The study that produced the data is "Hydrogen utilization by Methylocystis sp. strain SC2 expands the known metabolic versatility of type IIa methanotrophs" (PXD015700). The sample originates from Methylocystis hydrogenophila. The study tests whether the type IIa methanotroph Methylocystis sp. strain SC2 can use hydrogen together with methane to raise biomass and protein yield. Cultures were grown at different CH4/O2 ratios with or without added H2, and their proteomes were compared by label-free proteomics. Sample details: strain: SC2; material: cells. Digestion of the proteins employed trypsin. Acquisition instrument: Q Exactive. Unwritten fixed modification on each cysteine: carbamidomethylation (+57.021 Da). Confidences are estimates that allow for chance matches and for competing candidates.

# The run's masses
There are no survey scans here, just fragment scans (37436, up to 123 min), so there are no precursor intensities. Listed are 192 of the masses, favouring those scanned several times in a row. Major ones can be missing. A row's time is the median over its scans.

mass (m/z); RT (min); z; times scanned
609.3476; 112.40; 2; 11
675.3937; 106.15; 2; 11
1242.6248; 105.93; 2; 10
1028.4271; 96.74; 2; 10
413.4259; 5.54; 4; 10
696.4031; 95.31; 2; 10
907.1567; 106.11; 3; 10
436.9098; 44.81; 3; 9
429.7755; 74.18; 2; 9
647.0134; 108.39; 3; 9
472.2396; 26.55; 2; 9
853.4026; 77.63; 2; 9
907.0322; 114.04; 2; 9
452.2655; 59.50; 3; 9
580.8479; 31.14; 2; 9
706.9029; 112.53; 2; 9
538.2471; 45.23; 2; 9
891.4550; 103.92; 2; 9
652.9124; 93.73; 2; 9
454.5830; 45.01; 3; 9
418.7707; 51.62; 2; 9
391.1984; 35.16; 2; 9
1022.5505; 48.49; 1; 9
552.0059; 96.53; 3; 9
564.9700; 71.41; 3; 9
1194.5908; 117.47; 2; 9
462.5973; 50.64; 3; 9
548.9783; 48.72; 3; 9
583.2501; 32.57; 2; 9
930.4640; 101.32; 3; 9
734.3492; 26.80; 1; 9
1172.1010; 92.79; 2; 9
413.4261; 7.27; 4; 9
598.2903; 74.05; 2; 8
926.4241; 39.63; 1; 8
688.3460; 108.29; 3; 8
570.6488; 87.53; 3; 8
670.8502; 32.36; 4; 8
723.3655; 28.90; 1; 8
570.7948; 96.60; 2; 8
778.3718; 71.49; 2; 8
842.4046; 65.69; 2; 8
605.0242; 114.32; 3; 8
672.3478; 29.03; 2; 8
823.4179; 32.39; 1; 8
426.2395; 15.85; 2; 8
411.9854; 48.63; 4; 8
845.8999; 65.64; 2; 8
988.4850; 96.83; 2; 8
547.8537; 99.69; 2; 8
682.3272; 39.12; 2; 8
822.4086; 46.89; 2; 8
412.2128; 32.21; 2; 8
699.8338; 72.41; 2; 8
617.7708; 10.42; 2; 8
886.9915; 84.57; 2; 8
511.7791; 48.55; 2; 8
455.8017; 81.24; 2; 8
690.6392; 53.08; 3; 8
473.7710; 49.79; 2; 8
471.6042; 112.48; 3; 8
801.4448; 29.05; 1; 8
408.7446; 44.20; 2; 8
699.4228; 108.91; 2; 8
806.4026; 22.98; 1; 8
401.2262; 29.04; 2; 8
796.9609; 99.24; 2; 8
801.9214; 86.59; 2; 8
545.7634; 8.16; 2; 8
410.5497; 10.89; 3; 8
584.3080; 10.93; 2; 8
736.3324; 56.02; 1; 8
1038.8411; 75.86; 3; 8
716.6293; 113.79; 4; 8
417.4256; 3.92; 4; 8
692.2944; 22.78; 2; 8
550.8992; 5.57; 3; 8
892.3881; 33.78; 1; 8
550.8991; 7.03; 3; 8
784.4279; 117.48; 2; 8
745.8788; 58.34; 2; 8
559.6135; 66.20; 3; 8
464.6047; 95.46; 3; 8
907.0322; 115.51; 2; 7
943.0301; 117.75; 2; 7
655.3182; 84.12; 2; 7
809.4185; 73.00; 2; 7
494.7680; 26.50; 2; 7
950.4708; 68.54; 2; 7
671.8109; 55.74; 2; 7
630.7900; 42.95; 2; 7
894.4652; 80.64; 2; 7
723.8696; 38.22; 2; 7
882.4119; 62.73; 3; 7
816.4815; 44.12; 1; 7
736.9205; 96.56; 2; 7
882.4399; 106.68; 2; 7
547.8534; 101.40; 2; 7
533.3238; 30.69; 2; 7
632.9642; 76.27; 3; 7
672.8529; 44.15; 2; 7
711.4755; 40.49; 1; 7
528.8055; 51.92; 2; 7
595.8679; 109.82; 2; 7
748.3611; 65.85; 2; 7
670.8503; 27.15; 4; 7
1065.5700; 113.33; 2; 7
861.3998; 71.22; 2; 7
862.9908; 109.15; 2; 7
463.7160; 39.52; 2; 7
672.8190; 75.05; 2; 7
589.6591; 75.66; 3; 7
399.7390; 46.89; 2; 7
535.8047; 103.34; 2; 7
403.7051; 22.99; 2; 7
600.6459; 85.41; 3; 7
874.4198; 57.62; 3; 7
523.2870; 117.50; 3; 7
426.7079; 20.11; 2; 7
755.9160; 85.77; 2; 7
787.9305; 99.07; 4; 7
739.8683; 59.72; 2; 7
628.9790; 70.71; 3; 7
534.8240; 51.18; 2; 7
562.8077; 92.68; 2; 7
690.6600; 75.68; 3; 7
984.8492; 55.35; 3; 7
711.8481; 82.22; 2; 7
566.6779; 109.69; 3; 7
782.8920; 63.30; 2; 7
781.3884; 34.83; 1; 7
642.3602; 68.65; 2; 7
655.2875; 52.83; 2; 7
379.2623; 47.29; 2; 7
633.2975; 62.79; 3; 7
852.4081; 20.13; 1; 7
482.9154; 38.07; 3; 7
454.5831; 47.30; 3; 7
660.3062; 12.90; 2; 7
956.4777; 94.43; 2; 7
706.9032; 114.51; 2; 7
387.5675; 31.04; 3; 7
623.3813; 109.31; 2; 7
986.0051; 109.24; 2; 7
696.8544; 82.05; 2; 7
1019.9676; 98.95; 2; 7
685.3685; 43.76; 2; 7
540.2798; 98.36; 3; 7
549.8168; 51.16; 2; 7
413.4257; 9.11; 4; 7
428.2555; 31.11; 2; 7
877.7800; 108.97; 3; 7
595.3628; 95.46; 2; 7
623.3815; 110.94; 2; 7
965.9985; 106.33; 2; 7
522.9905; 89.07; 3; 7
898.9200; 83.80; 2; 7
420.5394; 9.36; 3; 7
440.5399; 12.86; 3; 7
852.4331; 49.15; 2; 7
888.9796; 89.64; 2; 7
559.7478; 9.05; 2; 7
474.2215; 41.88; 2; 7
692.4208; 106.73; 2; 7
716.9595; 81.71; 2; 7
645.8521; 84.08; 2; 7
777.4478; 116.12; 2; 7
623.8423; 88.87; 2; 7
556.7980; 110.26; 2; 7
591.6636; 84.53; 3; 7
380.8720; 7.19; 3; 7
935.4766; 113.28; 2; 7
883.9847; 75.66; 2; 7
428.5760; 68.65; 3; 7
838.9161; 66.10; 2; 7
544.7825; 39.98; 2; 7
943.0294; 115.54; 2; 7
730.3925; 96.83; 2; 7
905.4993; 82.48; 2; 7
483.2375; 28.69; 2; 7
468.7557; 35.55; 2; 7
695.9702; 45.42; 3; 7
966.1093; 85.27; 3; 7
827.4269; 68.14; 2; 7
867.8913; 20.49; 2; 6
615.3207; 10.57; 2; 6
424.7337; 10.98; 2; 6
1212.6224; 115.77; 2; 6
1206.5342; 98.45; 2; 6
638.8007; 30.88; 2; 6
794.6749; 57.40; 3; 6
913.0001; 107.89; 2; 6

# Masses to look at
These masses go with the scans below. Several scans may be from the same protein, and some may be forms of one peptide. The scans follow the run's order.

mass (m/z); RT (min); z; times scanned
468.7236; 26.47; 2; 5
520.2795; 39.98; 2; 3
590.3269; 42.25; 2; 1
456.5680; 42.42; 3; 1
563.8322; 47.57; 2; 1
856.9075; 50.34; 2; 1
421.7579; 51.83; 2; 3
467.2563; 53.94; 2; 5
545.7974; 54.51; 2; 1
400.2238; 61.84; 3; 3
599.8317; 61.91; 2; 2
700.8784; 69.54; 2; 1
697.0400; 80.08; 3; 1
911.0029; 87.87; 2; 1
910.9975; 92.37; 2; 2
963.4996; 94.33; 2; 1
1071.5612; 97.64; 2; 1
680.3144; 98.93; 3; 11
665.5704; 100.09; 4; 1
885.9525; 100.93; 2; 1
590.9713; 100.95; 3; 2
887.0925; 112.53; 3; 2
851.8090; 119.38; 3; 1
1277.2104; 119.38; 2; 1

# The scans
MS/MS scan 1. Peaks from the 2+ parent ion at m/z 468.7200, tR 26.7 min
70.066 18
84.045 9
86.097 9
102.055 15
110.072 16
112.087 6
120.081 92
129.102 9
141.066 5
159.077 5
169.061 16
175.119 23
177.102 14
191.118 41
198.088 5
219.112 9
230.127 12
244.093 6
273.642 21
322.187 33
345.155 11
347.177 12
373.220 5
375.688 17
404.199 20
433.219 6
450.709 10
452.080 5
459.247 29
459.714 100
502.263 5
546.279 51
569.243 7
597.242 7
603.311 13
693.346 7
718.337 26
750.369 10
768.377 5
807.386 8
Possible peptides:
* EGGFSHFR (99%)
Protein: a variant or close relative of Methyltransferase domain-containing protein (F7D13_09030, A0ABX6EI97, Methylocystis rosea)
Marked peaks: 84.045 = imm E-H2O, 102.055 = a1, 110.072 = imm H, 112.087 = imm R-NH3, 120.081 = imm F, 159.077 = a2, 169.061 = b2-H2O, 175.119 = y1, 244.093 = b3, 273.642 = y4++, 322.187 = y2, 347.177 = y5++, 375.688 = y6++, 404.199 = y7++, 459.247 = y3, 459.714 = parent-H2O++, 546.279 = y4, 597.242 = b6-H2O, 693.346 = y5, 750.369 = y6, 807.386 = y7
Probably mixed in: AFDTETPR (2+, m/z 468.72): 219.112 = b2, 373.220 = y3, 502.263 = y4, 603.311 = y5, 718.337 = y6

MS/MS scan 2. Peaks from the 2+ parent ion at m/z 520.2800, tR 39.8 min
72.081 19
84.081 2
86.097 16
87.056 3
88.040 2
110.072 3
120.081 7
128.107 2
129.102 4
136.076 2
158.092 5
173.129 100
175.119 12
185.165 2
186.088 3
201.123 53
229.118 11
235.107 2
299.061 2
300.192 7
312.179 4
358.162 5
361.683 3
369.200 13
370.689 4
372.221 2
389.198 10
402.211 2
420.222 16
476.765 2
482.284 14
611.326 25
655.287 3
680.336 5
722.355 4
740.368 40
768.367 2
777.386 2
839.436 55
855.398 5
Possible peptides:
* SIVEELGHR (99%)
Protein: Response regulator (F7D13_09570, A0ABX6EHM1, Methylocystis rosea)
Marked peaks: 72.081 = imm V, 86.097 = imm L/I, 110.072 = imm H, 158.092 = y1-NH3, 173.129 = a2, 175.119 = y1, 201.123 = b2, 229.118 = internal-VE, 300.192 = b3, 312.179 = y2, 358.162 = internal-VEE, 361.683 = y6-H2O++, 369.200 = y3, 370.689 = y6++, 420.222 = y7++, 476.765 = y8++, 482.284 = y4, 611.326 = y5, 722.355 = y6-H2O, 740.368 = y6, 839.436 = y7

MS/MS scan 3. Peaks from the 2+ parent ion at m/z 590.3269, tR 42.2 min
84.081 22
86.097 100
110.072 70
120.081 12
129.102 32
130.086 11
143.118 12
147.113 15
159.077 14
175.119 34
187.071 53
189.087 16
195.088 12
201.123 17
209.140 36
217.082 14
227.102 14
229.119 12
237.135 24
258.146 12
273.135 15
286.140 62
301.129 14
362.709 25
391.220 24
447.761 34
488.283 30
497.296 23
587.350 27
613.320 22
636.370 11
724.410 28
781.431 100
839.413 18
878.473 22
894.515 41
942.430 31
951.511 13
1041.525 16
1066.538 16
Possible peptides:
* GEVIGHVALER (99%)
Protein: N-acetyltransferase domain-containing protein (F7D13_15055, A0ABX6EMX8, Methylocystis rosea)
Marked peaks: 86.097 = imm L/I, 110.072 = imm H, 159.077 = a2, 175.119 = y1, 187.071 = b2, 195.088 = internal-GH, 201.123 = internal-EV-CO, 209.140 = internal-HV-CO, 229.119 = internal-EV, 237.135 = internal-HV, 258.146 = a3, 286.140 = b3, 362.709 = y6++, 391.220 = y7++, 447.761 = y8++, 488.283 = y4, 497.296 = y9++, 587.350 = y5, 724.410 = y6, 781.431 = y7, 894.515 = y8

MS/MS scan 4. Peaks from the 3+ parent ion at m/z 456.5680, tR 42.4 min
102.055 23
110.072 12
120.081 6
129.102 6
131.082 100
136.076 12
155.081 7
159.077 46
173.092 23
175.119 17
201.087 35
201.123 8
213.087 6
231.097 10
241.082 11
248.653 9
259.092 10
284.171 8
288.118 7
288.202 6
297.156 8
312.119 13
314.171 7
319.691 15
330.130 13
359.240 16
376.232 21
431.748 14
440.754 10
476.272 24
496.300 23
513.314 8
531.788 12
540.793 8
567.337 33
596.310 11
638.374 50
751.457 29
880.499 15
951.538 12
Possible peptides:
* SAEEAELAAHAIR (99%)
Protein: SDR family oxidoreductase (EHO51_06820, A0A3G8M6N4, Methylocystis rosea)
Marked peaks: 102.055 = imm E, 110.072 = imm H, 131.082 = a2, 159.077 = b2, 173.092 = internal-AE-CO, 175.119 = y1, 201.087 = internal-AE, 231.097 = internal-EE-CO, 241.082 = internal-EE-H2O, 248.653 = y4++, 259.092 = internal-EE, 284.171 = y5++, 288.118 = b3, 288.202 = y2, 312.119 = internal-AEE-H2O, 314.171 = internal-AEL, 319.691 = y6++, 330.130 = internal-AEE, 359.240 = y3, 376.232 = y7++, 431.748 = y8-H2O++, 440.754 = y8++, 476.272 = y9++, 496.300 = y4, 531.788 = y10-H2O++, 540.793 = y10++, 567.337 = y5, 596.310 = y11-H2O++, 638.374 = y6, 751.457 = y7, 880.499 = y8, 951.538 = y9

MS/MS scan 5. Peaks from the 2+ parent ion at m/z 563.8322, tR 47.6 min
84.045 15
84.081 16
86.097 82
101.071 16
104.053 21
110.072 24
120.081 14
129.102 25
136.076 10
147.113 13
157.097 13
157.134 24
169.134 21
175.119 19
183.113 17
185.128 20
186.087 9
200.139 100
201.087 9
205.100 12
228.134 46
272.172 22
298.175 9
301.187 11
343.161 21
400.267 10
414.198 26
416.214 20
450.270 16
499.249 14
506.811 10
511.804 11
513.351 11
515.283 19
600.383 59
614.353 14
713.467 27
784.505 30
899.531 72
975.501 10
Possible peptides:
* NLDAISLKPR (99%)
Protein: Response regulator (F7D13_09570, A0ABX6EHM1, Methylocystis rosea)
Marked peaks: 84.081 = imm K-NH3, 86.097 = imm L/I, 157.134 = internal-AI-CO, 175.119 = y1, 185.128 = internal-AI, 200.139 = a2, 228.134 = b2, 272.172 = y2, 343.161 = b3, 400.267 = y3, 414.198 = b4, 450.270 = y8++, 506.811 = y9++, 513.351 = y4, 600.383 = y5, 713.467 = y6, 784.505 = y7, 899.531 = y8

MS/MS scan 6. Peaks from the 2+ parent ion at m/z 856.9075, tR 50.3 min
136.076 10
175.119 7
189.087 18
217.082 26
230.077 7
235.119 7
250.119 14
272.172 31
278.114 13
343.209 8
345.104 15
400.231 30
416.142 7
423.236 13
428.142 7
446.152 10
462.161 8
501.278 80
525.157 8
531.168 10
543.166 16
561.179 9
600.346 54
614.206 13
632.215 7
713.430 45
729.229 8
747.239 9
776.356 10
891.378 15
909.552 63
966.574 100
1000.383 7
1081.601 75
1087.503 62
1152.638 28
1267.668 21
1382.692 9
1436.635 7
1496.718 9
Possible peptides:
* SEGGDDADGPVLVTGAPR (99%)
Protein: SDR family oxidoreductase (EHO51_06820, A0A3G8M6N4, Methylocystis rosea)
Marked peaks: 175.119 = y1, 189.087 = a2, 217.082 = b2, 230.077 = internal-GGD, 272.172 = y2, 343.209 = y3, 345.104 = internal-GGDD, 400.231 = y4, 428.142 = b5-H2O, 446.152 = b5, 501.278 = y5, 543.166 = b6-H2O, 561.179 = b6, 600.346 = y6, 614.206 = b7-H2O, 632.215 = b7, 713.430 = y7, 729.229 = b8-H2O, 747.239 = b8, 909.552 = y9, 966.574 = y10, 1000.383 = b11, 1081.601 = y11, 1152.638 = y12, 1267.668 = y13, 1382.692 = y14

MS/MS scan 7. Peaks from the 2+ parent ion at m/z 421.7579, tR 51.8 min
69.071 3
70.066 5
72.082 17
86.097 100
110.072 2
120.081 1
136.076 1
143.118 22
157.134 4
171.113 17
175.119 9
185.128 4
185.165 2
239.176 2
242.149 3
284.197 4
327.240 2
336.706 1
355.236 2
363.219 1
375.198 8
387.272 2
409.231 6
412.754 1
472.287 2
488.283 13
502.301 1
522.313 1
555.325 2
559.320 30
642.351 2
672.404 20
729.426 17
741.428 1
Possible peptides:
* IGLAIAER (99%)
Protein: SDR family oxidoreductase (EHO51_06820, A0A3G8M6N4, Methylocystis rosea)
Marked peaks: 86.097 = imm L/I, 143.118 = a2, 157.134 = internal-LA-CO, 171.113 = b2, 175.119 = y1, 185.128 = internal-LA, 242.149 = internal-GLA, 284.197 = b3, 327.240 = a4, 336.706 = y6++, 355.236 = b4, 375.198 = y3, 412.754 = parent-H2O++, 488.283 = y4, 559.320 = y5, 672.404 = y6, 729.426 = y7

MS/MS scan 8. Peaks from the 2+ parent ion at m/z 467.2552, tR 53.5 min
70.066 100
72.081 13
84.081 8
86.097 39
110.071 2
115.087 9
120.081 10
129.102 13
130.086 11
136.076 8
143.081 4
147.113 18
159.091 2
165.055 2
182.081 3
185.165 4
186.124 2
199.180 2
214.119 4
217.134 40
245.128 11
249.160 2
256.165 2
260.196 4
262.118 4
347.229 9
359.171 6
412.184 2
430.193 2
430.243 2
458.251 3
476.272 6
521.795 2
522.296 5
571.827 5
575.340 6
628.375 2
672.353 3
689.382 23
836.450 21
Possible peptides:
* PFNVESLK (99%)
Protein: Response regulator (F7D13_09570, A0ABX6EHM1, Methylocystis rosea)
Marked peaks: 70.066 = imm P, 72.081 = imm V, 84.081 = imm K-NH3, 86.097 = imm L/I, 120.081 = imm F, 129.102 = y1-H2O, 130.086 = y1-NH3, 147.113 = y1, 186.124 = internal-NV-CO, 214.119 = internal-NV, 217.134 = a2, 245.128 = b2, 260.196 = y2, 262.118 = internal-FN, 347.229 = y3, 359.171 = b3, 430.193 = internal-NVES, 458.251 = parent-H2O++, 476.272 = y4, 575.340 = y5, 672.353 = y6-NH3, 689.382 = y6, 836.450 = y7

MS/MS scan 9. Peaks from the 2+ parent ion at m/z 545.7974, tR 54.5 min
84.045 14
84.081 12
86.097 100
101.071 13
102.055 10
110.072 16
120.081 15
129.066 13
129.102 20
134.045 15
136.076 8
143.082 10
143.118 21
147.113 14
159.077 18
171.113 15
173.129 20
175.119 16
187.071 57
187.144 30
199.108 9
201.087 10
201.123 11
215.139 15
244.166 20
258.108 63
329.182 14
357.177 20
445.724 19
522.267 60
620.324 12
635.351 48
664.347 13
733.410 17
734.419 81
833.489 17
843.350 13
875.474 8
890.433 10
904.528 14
Possible peptides:
* GEAVVLPSYR (99%)
Protein: N-acetyltransferase domain-containing protein (F7D13_15055, A0ABX6EMX8, Methylocystis rosea)
Marked peaks: 84.045 = imm E-H2O, 86.097 = imm L/I, 102.055 = imm E, 136.076 = imm Y, 143.118 = internal-AV-CO, 159.077 = a2, 171.113 = internal-AV, 175.119 = y1, 187.071 = b2, 201.087 = internal-EA, 258.108 = b3, 329.182 = a4, 357.177 = b4, 522.267 = y4, 635.351 = y5, 734.419 = y6, 833.489 = y7, 904.528 = y8

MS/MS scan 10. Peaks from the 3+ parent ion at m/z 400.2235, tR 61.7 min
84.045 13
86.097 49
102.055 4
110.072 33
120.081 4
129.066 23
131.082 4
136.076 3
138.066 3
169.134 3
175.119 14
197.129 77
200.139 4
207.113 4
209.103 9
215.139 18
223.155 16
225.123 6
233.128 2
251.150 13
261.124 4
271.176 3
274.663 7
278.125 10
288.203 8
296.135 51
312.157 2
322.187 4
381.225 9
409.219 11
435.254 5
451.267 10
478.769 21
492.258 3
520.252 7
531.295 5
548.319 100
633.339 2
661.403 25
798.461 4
Possible peptides:
* EISAHIPYLR (99%)
Protein: Response regulator (F7D13_09570, A0ABX6EHM1, Methylocystis rosea)
Marked peaks: 84.045 = imm E-H2O, 86.097 = imm L/I, 102.055 = a1, 110.072 = imm H, 136.076 = imm Y, 175.119 = y1, 209.103 = internal-AH, 215.139 = a2, 223.155 = internal-HI-CO, 225.123 = b2-H2O, 233.128 = internal-PY-CO, 251.150 = internal-HI, 261.124 = internal-PY, 271.176 = y2-NH3, 274.663 = y4++, 278.125 = internal-SAH-H2O, 288.203 = y2, 296.135 = internal-SAH, 312.157 = b3-H2O, 322.187 = internal-AHI, 409.219 = internal-ISAH, 435.254 = y7++, 451.267 = y3, 478.769 = y8++, 520.252 = b5-H2O, 531.295 = y4-NH3, 548.319 = y4, 633.339 = b6-H2O, 661.403 = y5, 798.461 = y6

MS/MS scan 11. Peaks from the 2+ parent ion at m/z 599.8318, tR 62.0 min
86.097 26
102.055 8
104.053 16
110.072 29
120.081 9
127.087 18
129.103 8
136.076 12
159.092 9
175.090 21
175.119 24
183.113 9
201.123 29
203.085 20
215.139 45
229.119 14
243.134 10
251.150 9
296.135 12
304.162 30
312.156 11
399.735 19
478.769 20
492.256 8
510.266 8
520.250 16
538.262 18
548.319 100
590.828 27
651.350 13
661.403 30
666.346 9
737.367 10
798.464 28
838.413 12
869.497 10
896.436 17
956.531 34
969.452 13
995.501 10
The same neutral mass as scan 10, in a different charge state and at about the same time. Shared peaks include scan 10's y1, y4, y5, y6 and y8++.
Possible peptides:
* EISAHIPYLR (99%)
Protein: Response regulator (F7D13_09570, A0ABX6EHM1, Methylocystis rosea)
Marked peaks: 86.097 = imm L/I, 102.055 = a1, 110.072 = imm H, 136.076 = imm Y, 175.119 = y1, 183.113 = internal-IS-H2O, 201.123 = internal-IS, 215.139 = a2, 243.134 = b2, 251.150 = internal-HI, 296.135 = internal-SAH, 312.156 = b3-H2O, 399.735 = y6++, 478.769 = y8++, 510.266 = a5, 520.250 = b5-H2O, 538.262 = b5, 548.319 = y4, 590.828 = parent-H2O++, 651.350 = b6, 661.403 = y5, 798.464 = y6, 869.497 = y7, 956.531 = y8

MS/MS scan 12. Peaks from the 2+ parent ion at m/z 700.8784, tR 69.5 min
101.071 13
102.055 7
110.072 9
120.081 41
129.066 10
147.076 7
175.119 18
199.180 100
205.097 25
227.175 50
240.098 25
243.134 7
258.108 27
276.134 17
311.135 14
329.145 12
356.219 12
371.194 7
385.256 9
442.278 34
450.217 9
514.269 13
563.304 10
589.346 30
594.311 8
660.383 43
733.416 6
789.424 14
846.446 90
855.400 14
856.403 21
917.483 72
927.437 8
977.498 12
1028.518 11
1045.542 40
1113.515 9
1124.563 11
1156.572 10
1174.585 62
Possible peptides:
* LIEQAGEAFGPLR (99%)
Protein: SDR family oxidoreductase (EHO51_06820, A0A3G8M6N4, Methylocystis rosea)
Marked peaks: 101.071 = imm Q, 102.055 = imm E, 120.081 = imm F, 129.066 = internal-AG, 175.119 = y1, 199.180 = a2, 205.097 = internal-FG, 227.175 = b2, 240.098 = internal-EQ-H2O, 243.134 = internal-IE, 258.108 = internal-EQ, 276.134 = internal-AFG, 311.135 = internal-EQA-H2O, 329.145 = internal-EQA, 356.219 = b3, 371.194 = internal-IEQ, 385.256 = y3, 442.278 = y4, 514.269 = y10-H2O++, 589.346 = y5, 660.383 = y6, 789.424 = y7, 846.446 = y8, 917.483 = y9, 1028.518 = y10-NH3, 1045.542 = y10, 1156.572 = y11-H2O, 1174.585 = y11

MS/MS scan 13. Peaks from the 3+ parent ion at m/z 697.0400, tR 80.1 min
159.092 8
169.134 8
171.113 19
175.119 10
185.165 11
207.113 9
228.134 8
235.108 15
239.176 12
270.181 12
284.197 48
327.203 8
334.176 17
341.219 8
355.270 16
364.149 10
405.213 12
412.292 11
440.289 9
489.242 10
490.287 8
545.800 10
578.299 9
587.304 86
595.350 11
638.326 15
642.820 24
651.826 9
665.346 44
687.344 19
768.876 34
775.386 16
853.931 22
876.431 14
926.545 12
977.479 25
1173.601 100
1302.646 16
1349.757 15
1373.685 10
Possible peptides:
* LGLVGIYAEPVTTHTFSQR (99%)
Protein: N-acetyltransferase domain-containing protein (F7D13_15055, A0ABX6EMX8, Methylocystis rosea)
Marked peaks: 171.113 = b2, 175.119 = y1, 207.113 = internal-YA-CO, 235.108 = internal-YA, 270.181 = internal-GLV, 284.197 = b3, 327.203 = internal-GLVG, 334.176 = internal-GIY, 364.149 = internal-YAE, 405.213 = internal-GIYA, 412.292 = a5, 440.289 = b5, 489.242 = y8++, 578.299 = y10-H2O++, 587.304 = y10++, 638.326 = y5, 642.820 = y11-H2O++, 651.826 = y11++, 687.344 = y12++, 768.876 = y13++, 775.386 = y6, 853.931 = y15++, 876.431 = y7, 977.479 = y8, 1173.601 = y10, 1302.646 = y11, 1373.685 = y12

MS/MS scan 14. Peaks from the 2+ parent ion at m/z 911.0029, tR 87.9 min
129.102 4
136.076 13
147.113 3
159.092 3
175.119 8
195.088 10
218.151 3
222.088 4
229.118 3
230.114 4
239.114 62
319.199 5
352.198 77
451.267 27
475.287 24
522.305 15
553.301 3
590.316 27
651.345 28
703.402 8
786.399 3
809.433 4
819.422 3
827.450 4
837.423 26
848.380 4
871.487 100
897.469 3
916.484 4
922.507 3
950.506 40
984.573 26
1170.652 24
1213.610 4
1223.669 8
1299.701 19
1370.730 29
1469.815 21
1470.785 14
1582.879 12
Possible peptides:
* THLVAEWLPALDGVTAK (90%)
Protein: Methyltransferase domain-containing protein (F7D13_09030, A0ABX6EI97, Methylocystis rosea)
Marked peaks: 129.102 = y1-H2O, 147.113 = y1, 159.092 = imm W, 218.151 = y2, 229.118 = internal-LD, 239.114 = b2, 319.199 = y3, 352.198 = b3, 451.267 = b4, 475.287 = y5, 522.305 = b5, 553.301 = internal-PALDGV, 590.316 = y6, 651.345 = b6, 703.402 = y7, 809.433 = a7, 819.422 = b7-H2O, 837.423 = b7, 871.487 = y9, 950.506 = b8, 984.573 = y10, 1170.652 = y11, 1299.701 = y12, 1370.730 = y13, 1469.815 = y14, 1582.879 = y15

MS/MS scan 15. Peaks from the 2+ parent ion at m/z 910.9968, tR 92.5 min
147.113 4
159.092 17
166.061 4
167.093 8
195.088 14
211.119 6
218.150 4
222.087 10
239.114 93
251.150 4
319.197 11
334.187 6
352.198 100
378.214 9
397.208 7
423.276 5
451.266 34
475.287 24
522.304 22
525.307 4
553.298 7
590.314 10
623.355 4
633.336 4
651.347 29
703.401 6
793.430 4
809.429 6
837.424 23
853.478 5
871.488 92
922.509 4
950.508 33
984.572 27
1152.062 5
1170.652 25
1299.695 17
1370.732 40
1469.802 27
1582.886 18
The same precursor as scan 14, but 5 min later. The peaks in common include scan 14's y7, y9, y10, y11, y12, y13, y14 and y15.
Possible peptides:
* THLVAEWLPALDGVTAK (99%)
Protein: Methyltransferase domain-containing protein (F7D13_09030, A0ABX6EI97, Methylocystis rosea)
Marked peaks: 147.113 = y1, 159.092 = imm W, 211.119 = a2, 218.150 = y2, 239.114 = b2, 251.150 = internal-HL, 319.197 = y3, 334.187 = b3-H2O, 352.198 = b3, 397.208 = internal-PALD, 451.266 = b4, 475.287 = y5, 522.304 = b5, 553.298 = internal-PALDGV, 590.314 = y6, 623.355 = a6, 633.336 = b6-H2O, 651.347 = b6, 703.401 = y7, 793.430 = b15-H2O++, 809.429 = a7, 837.424 = b7, 853.478 = y9-H2O, 871.488 = y9, 922.509 = a8, 950.508 = b8, 984.572 = y10, 1170.652 = y11, 1299.695 = y12, 1370.732 = y13, 1469.802 = y14, 1582.886 = y15

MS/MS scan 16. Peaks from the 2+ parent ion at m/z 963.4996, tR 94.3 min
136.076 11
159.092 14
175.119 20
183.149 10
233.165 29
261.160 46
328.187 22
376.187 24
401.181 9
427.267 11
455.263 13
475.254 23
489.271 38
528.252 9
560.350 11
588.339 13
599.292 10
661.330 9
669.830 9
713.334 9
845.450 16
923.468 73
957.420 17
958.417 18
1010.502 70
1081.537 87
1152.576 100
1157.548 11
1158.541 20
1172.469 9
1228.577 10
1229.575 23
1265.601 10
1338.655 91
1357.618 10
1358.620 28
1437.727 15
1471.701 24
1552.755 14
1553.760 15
Possible peptides:
* LFLDVWAASPINAHTDR (99%)
Protein: Response regulator (F7D13_09570, A0ABX6EHM1, Methylocystis rosea)
Marked peaks: 159.092 = imm W, 175.119 = y1, 233.165 = a2, 261.160 = b2, 328.187 = internal-LDV, 376.187 = internal-FLD, 401.181 = internal-DVW, 475.254 = internal-FLDV, 489.271 = b4, 528.252 = y4, 588.339 = b5, 599.292 = y5, 669.830 = y12++, 713.334 = y6, 845.450 = b7, 923.468 = y8, 1010.502 = y9, 1081.537 = y10, 1152.576 = y11, 1338.655 = y12, 1437.727 = y13, 1552.755 = y14, 1553.760 = y14 13C

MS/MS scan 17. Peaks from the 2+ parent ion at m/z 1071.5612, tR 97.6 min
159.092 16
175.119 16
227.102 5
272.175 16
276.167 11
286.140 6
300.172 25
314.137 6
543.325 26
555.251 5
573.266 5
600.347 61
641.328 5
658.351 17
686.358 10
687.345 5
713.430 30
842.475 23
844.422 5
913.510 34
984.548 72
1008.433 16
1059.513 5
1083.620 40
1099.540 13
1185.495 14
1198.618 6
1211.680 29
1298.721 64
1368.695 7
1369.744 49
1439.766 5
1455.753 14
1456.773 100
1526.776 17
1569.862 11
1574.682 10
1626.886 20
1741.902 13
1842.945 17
Possible peptides: no confident match

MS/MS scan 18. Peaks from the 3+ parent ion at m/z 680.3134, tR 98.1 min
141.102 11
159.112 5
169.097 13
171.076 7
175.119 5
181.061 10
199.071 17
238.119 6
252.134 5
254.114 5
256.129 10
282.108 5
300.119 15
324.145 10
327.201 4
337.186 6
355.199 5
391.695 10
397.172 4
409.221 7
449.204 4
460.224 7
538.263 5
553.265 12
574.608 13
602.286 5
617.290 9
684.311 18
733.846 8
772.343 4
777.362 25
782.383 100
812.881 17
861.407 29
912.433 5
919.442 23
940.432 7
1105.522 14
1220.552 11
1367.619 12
Possible peptides: none found

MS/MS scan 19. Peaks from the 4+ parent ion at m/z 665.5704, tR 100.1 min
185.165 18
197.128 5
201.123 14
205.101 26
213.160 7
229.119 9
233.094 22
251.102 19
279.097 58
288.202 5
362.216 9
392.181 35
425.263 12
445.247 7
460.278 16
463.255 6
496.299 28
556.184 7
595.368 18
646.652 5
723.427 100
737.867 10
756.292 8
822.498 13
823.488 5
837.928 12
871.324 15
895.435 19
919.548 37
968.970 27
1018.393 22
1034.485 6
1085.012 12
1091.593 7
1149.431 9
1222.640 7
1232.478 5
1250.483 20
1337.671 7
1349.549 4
Possible peptides:
* YDLVTMFDSLHDMGDPVGAVAHIR (99%)
Protein: Methyltransferase domain-containing protein (F7D13_09030, A0ABX6EI97, Methylocystis rosea)
Marked peaks: 185.165 = internal-LV-CO, 197.128 = internal-PV, 201.123 = internal-VT, 205.101 = internal-TM-CO, 213.160 = internal-LV, 229.119 = internal-DL, 233.094 = internal-TM, 251.102 = a2, 279.097 = b2, 288.202 = y2, 362.216 = y7++, 392.181 = b3, 425.263 = y3, 445.247 = internal-LVTM, 460.278 = y9++, 496.299 = y4, 595.368 = y5, 723.427 = y7, 737.867 = y14++, 822.498 = y8, 837.928 = y16++, 895.435 = y17++, 919.548 = y9, 968.970 = y18++, 1034.485 = y19++, 1085.012 = y20++, 1091.593 = y11, 1222.640 = y12, 1337.671 = y13

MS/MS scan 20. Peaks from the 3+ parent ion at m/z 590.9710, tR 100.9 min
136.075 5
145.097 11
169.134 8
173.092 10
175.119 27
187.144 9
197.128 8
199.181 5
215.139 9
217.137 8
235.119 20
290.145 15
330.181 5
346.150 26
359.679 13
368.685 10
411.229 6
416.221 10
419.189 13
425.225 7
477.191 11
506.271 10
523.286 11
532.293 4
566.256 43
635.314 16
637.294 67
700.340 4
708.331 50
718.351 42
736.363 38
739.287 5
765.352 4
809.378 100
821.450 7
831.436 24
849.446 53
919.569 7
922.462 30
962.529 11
Possible peptides:
* PHTGLETLITAAFEDR (99%)
Protein: 2,3,4,5-tetrahydropyridine-2,6-dicarboxylate N-succinyltransferase (dapD, A0A9W6GT98, Methylocystis echinoides)
Marked peaks: 145.097 = internal-TA-CO, 173.092 = internal-TA, 175.119 = y1, 187.144 = internal-TL-CO, 197.128 = internal-TL-H2O, 215.139 = internal-TL, 235.119 = b2, 290.145 = y2, 359.679 = b7-H2O++, 368.685 = b7++, 416.221 = b8-H2O++, 419.189 = y3, 425.225 = b8++, 506.271 = b5, 523.286 = b10-H2O++, 532.293 = b10++, 566.256 = y4, 635.314 = b6, 637.294 = y5, 708.331 = y6, 718.351 = b7-H2O, 736.363 = b7, 809.378 = y7, 821.450 = a8, 831.436 = b8-H2O, 849.446 = b8, 922.462 = y8, 962.529 = b9

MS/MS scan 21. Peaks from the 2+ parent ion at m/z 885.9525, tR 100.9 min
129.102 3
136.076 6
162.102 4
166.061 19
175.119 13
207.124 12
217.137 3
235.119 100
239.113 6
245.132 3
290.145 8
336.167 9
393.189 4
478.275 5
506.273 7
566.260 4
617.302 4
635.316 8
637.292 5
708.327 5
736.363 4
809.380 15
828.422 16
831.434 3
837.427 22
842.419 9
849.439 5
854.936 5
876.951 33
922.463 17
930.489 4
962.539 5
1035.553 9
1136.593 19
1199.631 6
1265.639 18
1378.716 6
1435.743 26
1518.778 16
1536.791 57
The same neutral mass as scan 20, at another charge and at about the same time. Recurring here: scan 20's b9, y1, y2, y4, y5, y6, y7 and y8.
Possible peptides:
* PHTGLETLITAAFEDR (99%)
Protein: 2,3,4,5-tetrahydropyridine-2,6-dicarboxylate N-succinyltransferase (dapD, A0A9W6GT98, Methylocystis echinoides)
Marked peaks: 175.119 = y1, 207.124 = a2, 235.119 = b2, 239.113 = internal-HT, 290.145 = y2, 336.167 = b3, 393.189 = b4, 478.275 = a5, 506.273 = b5, 566.260 = y4, 617.302 = b6-H2O, 635.316 = b6, 637.292 = y5, 708.327 = y6, 736.363 = b7, 809.380 = y7, 828.422 = y15-H2O++, 831.434 = b8-H2O, 837.427 = y15++, 849.439 = b8, 876.951 = parent-H2O++, 922.463 = y8, 962.539 = b9, 1035.553 = y9, 1136.593 = y10, 1265.639 = y11, 1378.716 = y12, 1435.743 = y13, 1518.778 = y14-H2O, 1536.791 = y14

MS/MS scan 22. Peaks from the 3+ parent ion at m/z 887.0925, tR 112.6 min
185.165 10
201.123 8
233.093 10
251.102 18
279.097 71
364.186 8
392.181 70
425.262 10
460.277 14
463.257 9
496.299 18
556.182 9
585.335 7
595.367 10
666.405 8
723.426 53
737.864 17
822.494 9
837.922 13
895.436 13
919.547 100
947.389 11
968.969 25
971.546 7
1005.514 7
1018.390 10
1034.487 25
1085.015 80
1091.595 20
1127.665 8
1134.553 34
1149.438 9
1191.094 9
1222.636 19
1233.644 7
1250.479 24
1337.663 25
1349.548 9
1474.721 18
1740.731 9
Same neutral mass as scan 19, at another charge, but 13 min later. Shared peaks include that scan's y12, y13, y14++, y16++, y17++, y18++, y19++ and y20++.
Possible peptides:
* YDLVTMFDSLHDMGDPVGAVAHIR (99%)
Protein: Methyltransferase domain-containing protein (F7D13_09030, A0ABX6EI97, Methylocystis rosea)
Marked peaks: 201.123 = internal-VT, 251.102 = a2, 279.097 = b2, 364.186 = a3, 392.181 = b3, 425.262 = y3, 460.277 = y9++, 496.299 = y4, 595.367 = y5, 666.405 = y6, 723.426 = y7, 737.864 = y14++, 822.494 = y8, 837.922 = y16++, 895.436 = y17++, 919.547 = y9, 968.969 = y18++, 1034.487 = y19++, 1085.015 = y20++, 1091.595 = y11, 1134.553 = y21++, 1191.094 = y22++, 1222.636 = y12, 1337.663 = y13, 1474.721 = y14, 1740.731 = b15

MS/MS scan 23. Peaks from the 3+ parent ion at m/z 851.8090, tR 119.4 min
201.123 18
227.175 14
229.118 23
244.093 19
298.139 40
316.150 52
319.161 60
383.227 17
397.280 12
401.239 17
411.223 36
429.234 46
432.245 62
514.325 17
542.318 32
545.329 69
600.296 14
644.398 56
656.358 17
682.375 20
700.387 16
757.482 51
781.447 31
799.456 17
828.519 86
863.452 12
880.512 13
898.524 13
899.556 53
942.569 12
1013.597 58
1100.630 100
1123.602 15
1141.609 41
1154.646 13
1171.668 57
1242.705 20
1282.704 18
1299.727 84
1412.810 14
Possible peptides:
* LDSLLGTVVNELGAASNAALVIIGDK (99%)
Protein: Methyltransferase domain-containing protein (F7D13_09030, A0ABX6EI97, Methylocystis rosea)
Marked peaks: 201.123 = a2, 227.175 = internal-LL, 229.118 = b2, 244.093 = internal-NE, 298.139 = b3-H2O, 316.150 = b3, 319.161 = y3, 397.280 = internal-ALVI, 401.239 = a4, 411.223 = b4-H2O, 429.234 = b4, 432.245 = y4, 514.325 = a5, 542.318 = b5, 545.329 = y5, 644.398 = y6, 682.375 = b7-H2O, 700.387 = b7, 757.482 = y7, 781.447 = b8-H2O, 799.456 = b8, 828.519 = y8, 880.512 = b9-H2O, 898.524 = b9, 899.556 = y9, 1013.597 = y10, 1100.630 = y11, 1123.602 = b11-H2O, 1141.609 = b11, 1154.646 = y12-NH3, 1171.668 = y12, 1242.705 = y13, 1282.704 = y14-NH3, 1299.727 = y14, 1412.810 = y15

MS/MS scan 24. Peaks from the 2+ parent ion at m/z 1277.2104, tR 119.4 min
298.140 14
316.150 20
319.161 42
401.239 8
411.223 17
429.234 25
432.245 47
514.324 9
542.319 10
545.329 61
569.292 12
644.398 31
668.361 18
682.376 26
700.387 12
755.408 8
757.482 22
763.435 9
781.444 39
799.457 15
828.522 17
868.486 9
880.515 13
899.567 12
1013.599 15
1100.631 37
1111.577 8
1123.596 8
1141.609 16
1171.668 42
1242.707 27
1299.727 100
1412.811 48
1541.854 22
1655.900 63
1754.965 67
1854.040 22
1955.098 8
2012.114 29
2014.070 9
The same neutral mass as scan 23, at another charge and at about the same time. Recurring here: that scan's y7, y8, y10, y11, y12, y13, y14 and y15.
Possible peptides:
* LDSLLGTVVNELGAASNAALVIIGDK (99%)
Protein: Methyltransferase domain-containing protein (F7D13_09030, A0ABX6EI97, Methylocystis rosea)
Marked peaks: 298.140 = b3-H2O, 316.150 = b3, 319.161 = y3, 401.239 = a4, 411.223 = b4-H2O, 429.234 = b4, 432.245 = y4, 514.324 = a5, 542.319 = b5, 545.329 = y5, 644.398 = y6, 682.376 = b7-H2O, 700.387 = b7, 757.482 = y7, 781.444 = b8-H2O, 799.457 = b8, 828.522 = y8, 880.515 = b9-H2O, 1013.599 = y10, 1100.631 = y11, 1123.596 = b11-H2O, 1141.609 = b11, 1171.668 = y12, 1242.707 = y13, 1299.727 = y14, 1412.811 = y15, 1541.854 = y16, 1655.900 = y17, 1754.965 = y18, 1854.040 = y19, 1955.098 = y20, 2012.114 = y21

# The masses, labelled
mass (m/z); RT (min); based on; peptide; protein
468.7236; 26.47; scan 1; EGGFSHFR; a variant or close relative of Methyltransferase domain-containing protein (A0ABX6EI97)
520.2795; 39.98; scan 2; SIVEELGHR; Response regulator (A0ABX6EHM1)
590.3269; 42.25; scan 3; GEVIGHVALER; N-acetyltransferase domain-containing protein (A0ABX6EMX8)
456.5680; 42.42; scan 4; SAEEAELAAHAIR; SDR family oxidoreductase (A0A3G8M6N4)
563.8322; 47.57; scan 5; NLDAISLKPR; Response regulator (A0ABX6EHM1)
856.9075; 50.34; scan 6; SEGGDDADGPVLVTGAPR; SDR family oxidoreductase (A0A3G8M6N4)
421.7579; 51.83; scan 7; IGLAIAER; SDR family oxidoreductase (A0A3G8M6N4)
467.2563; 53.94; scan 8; PFNVESLK; Response regulator (A0ABX6EHM1)
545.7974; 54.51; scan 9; GEAVVLPSYR; N-acetyltransferase domain-containing protein (A0ABX6EMX8)
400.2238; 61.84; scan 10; EISAHIPYLR; Response regulator (A0ABX6EHM1)
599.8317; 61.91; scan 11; EISAHIPYLR; Response regulator (A0ABX6EHM1)
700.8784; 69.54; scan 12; LIEQAGEAFGPLR; SDR family oxidoreductase (A0A3G8M6N4)
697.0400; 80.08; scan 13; LGLVGIYAEPVTTHTFSQR; N-acetyltransferase domain-containing protein (A0ABX6EMX8)
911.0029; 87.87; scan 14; THLVAEWLPALDGVTAK; Methyltransferase domain-containing protein (A0ABX6EI97)
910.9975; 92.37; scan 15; THLVAEWLPALDGVTAK; Methyltransferase domain-containing protein (A0ABX6EI97)
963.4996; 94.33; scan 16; LFLDVWAASPINAHTDR; Response regulator (A0ABX6EHM1)
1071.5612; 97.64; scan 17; not assigned; -
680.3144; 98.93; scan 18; not assigned; -
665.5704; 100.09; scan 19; YDLVTMFDSLHDMGDPVGAVAHIR; Methyltransferase domain-containing protein (A0ABX6EI97)
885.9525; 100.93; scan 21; PHTGLETLITAAFEDR; dapD
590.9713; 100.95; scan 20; PHTGLETLITAAFEDR; dapD
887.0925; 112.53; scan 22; YDLVTMFDSLHDMGDPVGAVAHIR; Methyltransferase domain-containing protein (A0ABX6EI97)
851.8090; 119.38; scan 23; LDSLLGTVVNELGAASNAALVIIGDK; Methyltransferase domain-containing protein (A0ABX6EI97)
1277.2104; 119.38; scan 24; LDSLLGTVVNELGAASNAALVIIGDK; Methyltransferase domain-containing protein (A0ABX6EI97)

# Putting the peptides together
- Scans 1, 14, 15, 19, 22, 23 and 24: 4 peptides of Methyltransferase domain-containing protein (F7D13_09030, A0ABX6EI97, Methylocystis rosea) or of its close relatives.
- Scans 2, 5, 8, 10, 11 and 16: 5 peptides of Response regulator (F7D13_09570, A0ABX6EHM1, Methylocystis rosea). These scans cover residues 6-15, 59-75, 86-95, 156-164 and 239-246 of its 271 residues.
- Scans 3, 9 and 13: 3 peptides of N-acetyltransferase domain-containing protein (F7D13_15055, A0ABX6EMX8, Methylocystis rosea). These scans cover residues 203-213, 223-232 and 251-269 of its 475 residues.
- Scans 4, 6, 7 and 12: 4 peptides of SDR family oxidoreductase (EHO51_06820, A0A3G8M6N4, Methylocystis rosea). These scans cover residues 2-19, 21-28, 44-56 and 78-90 of its 257 residues.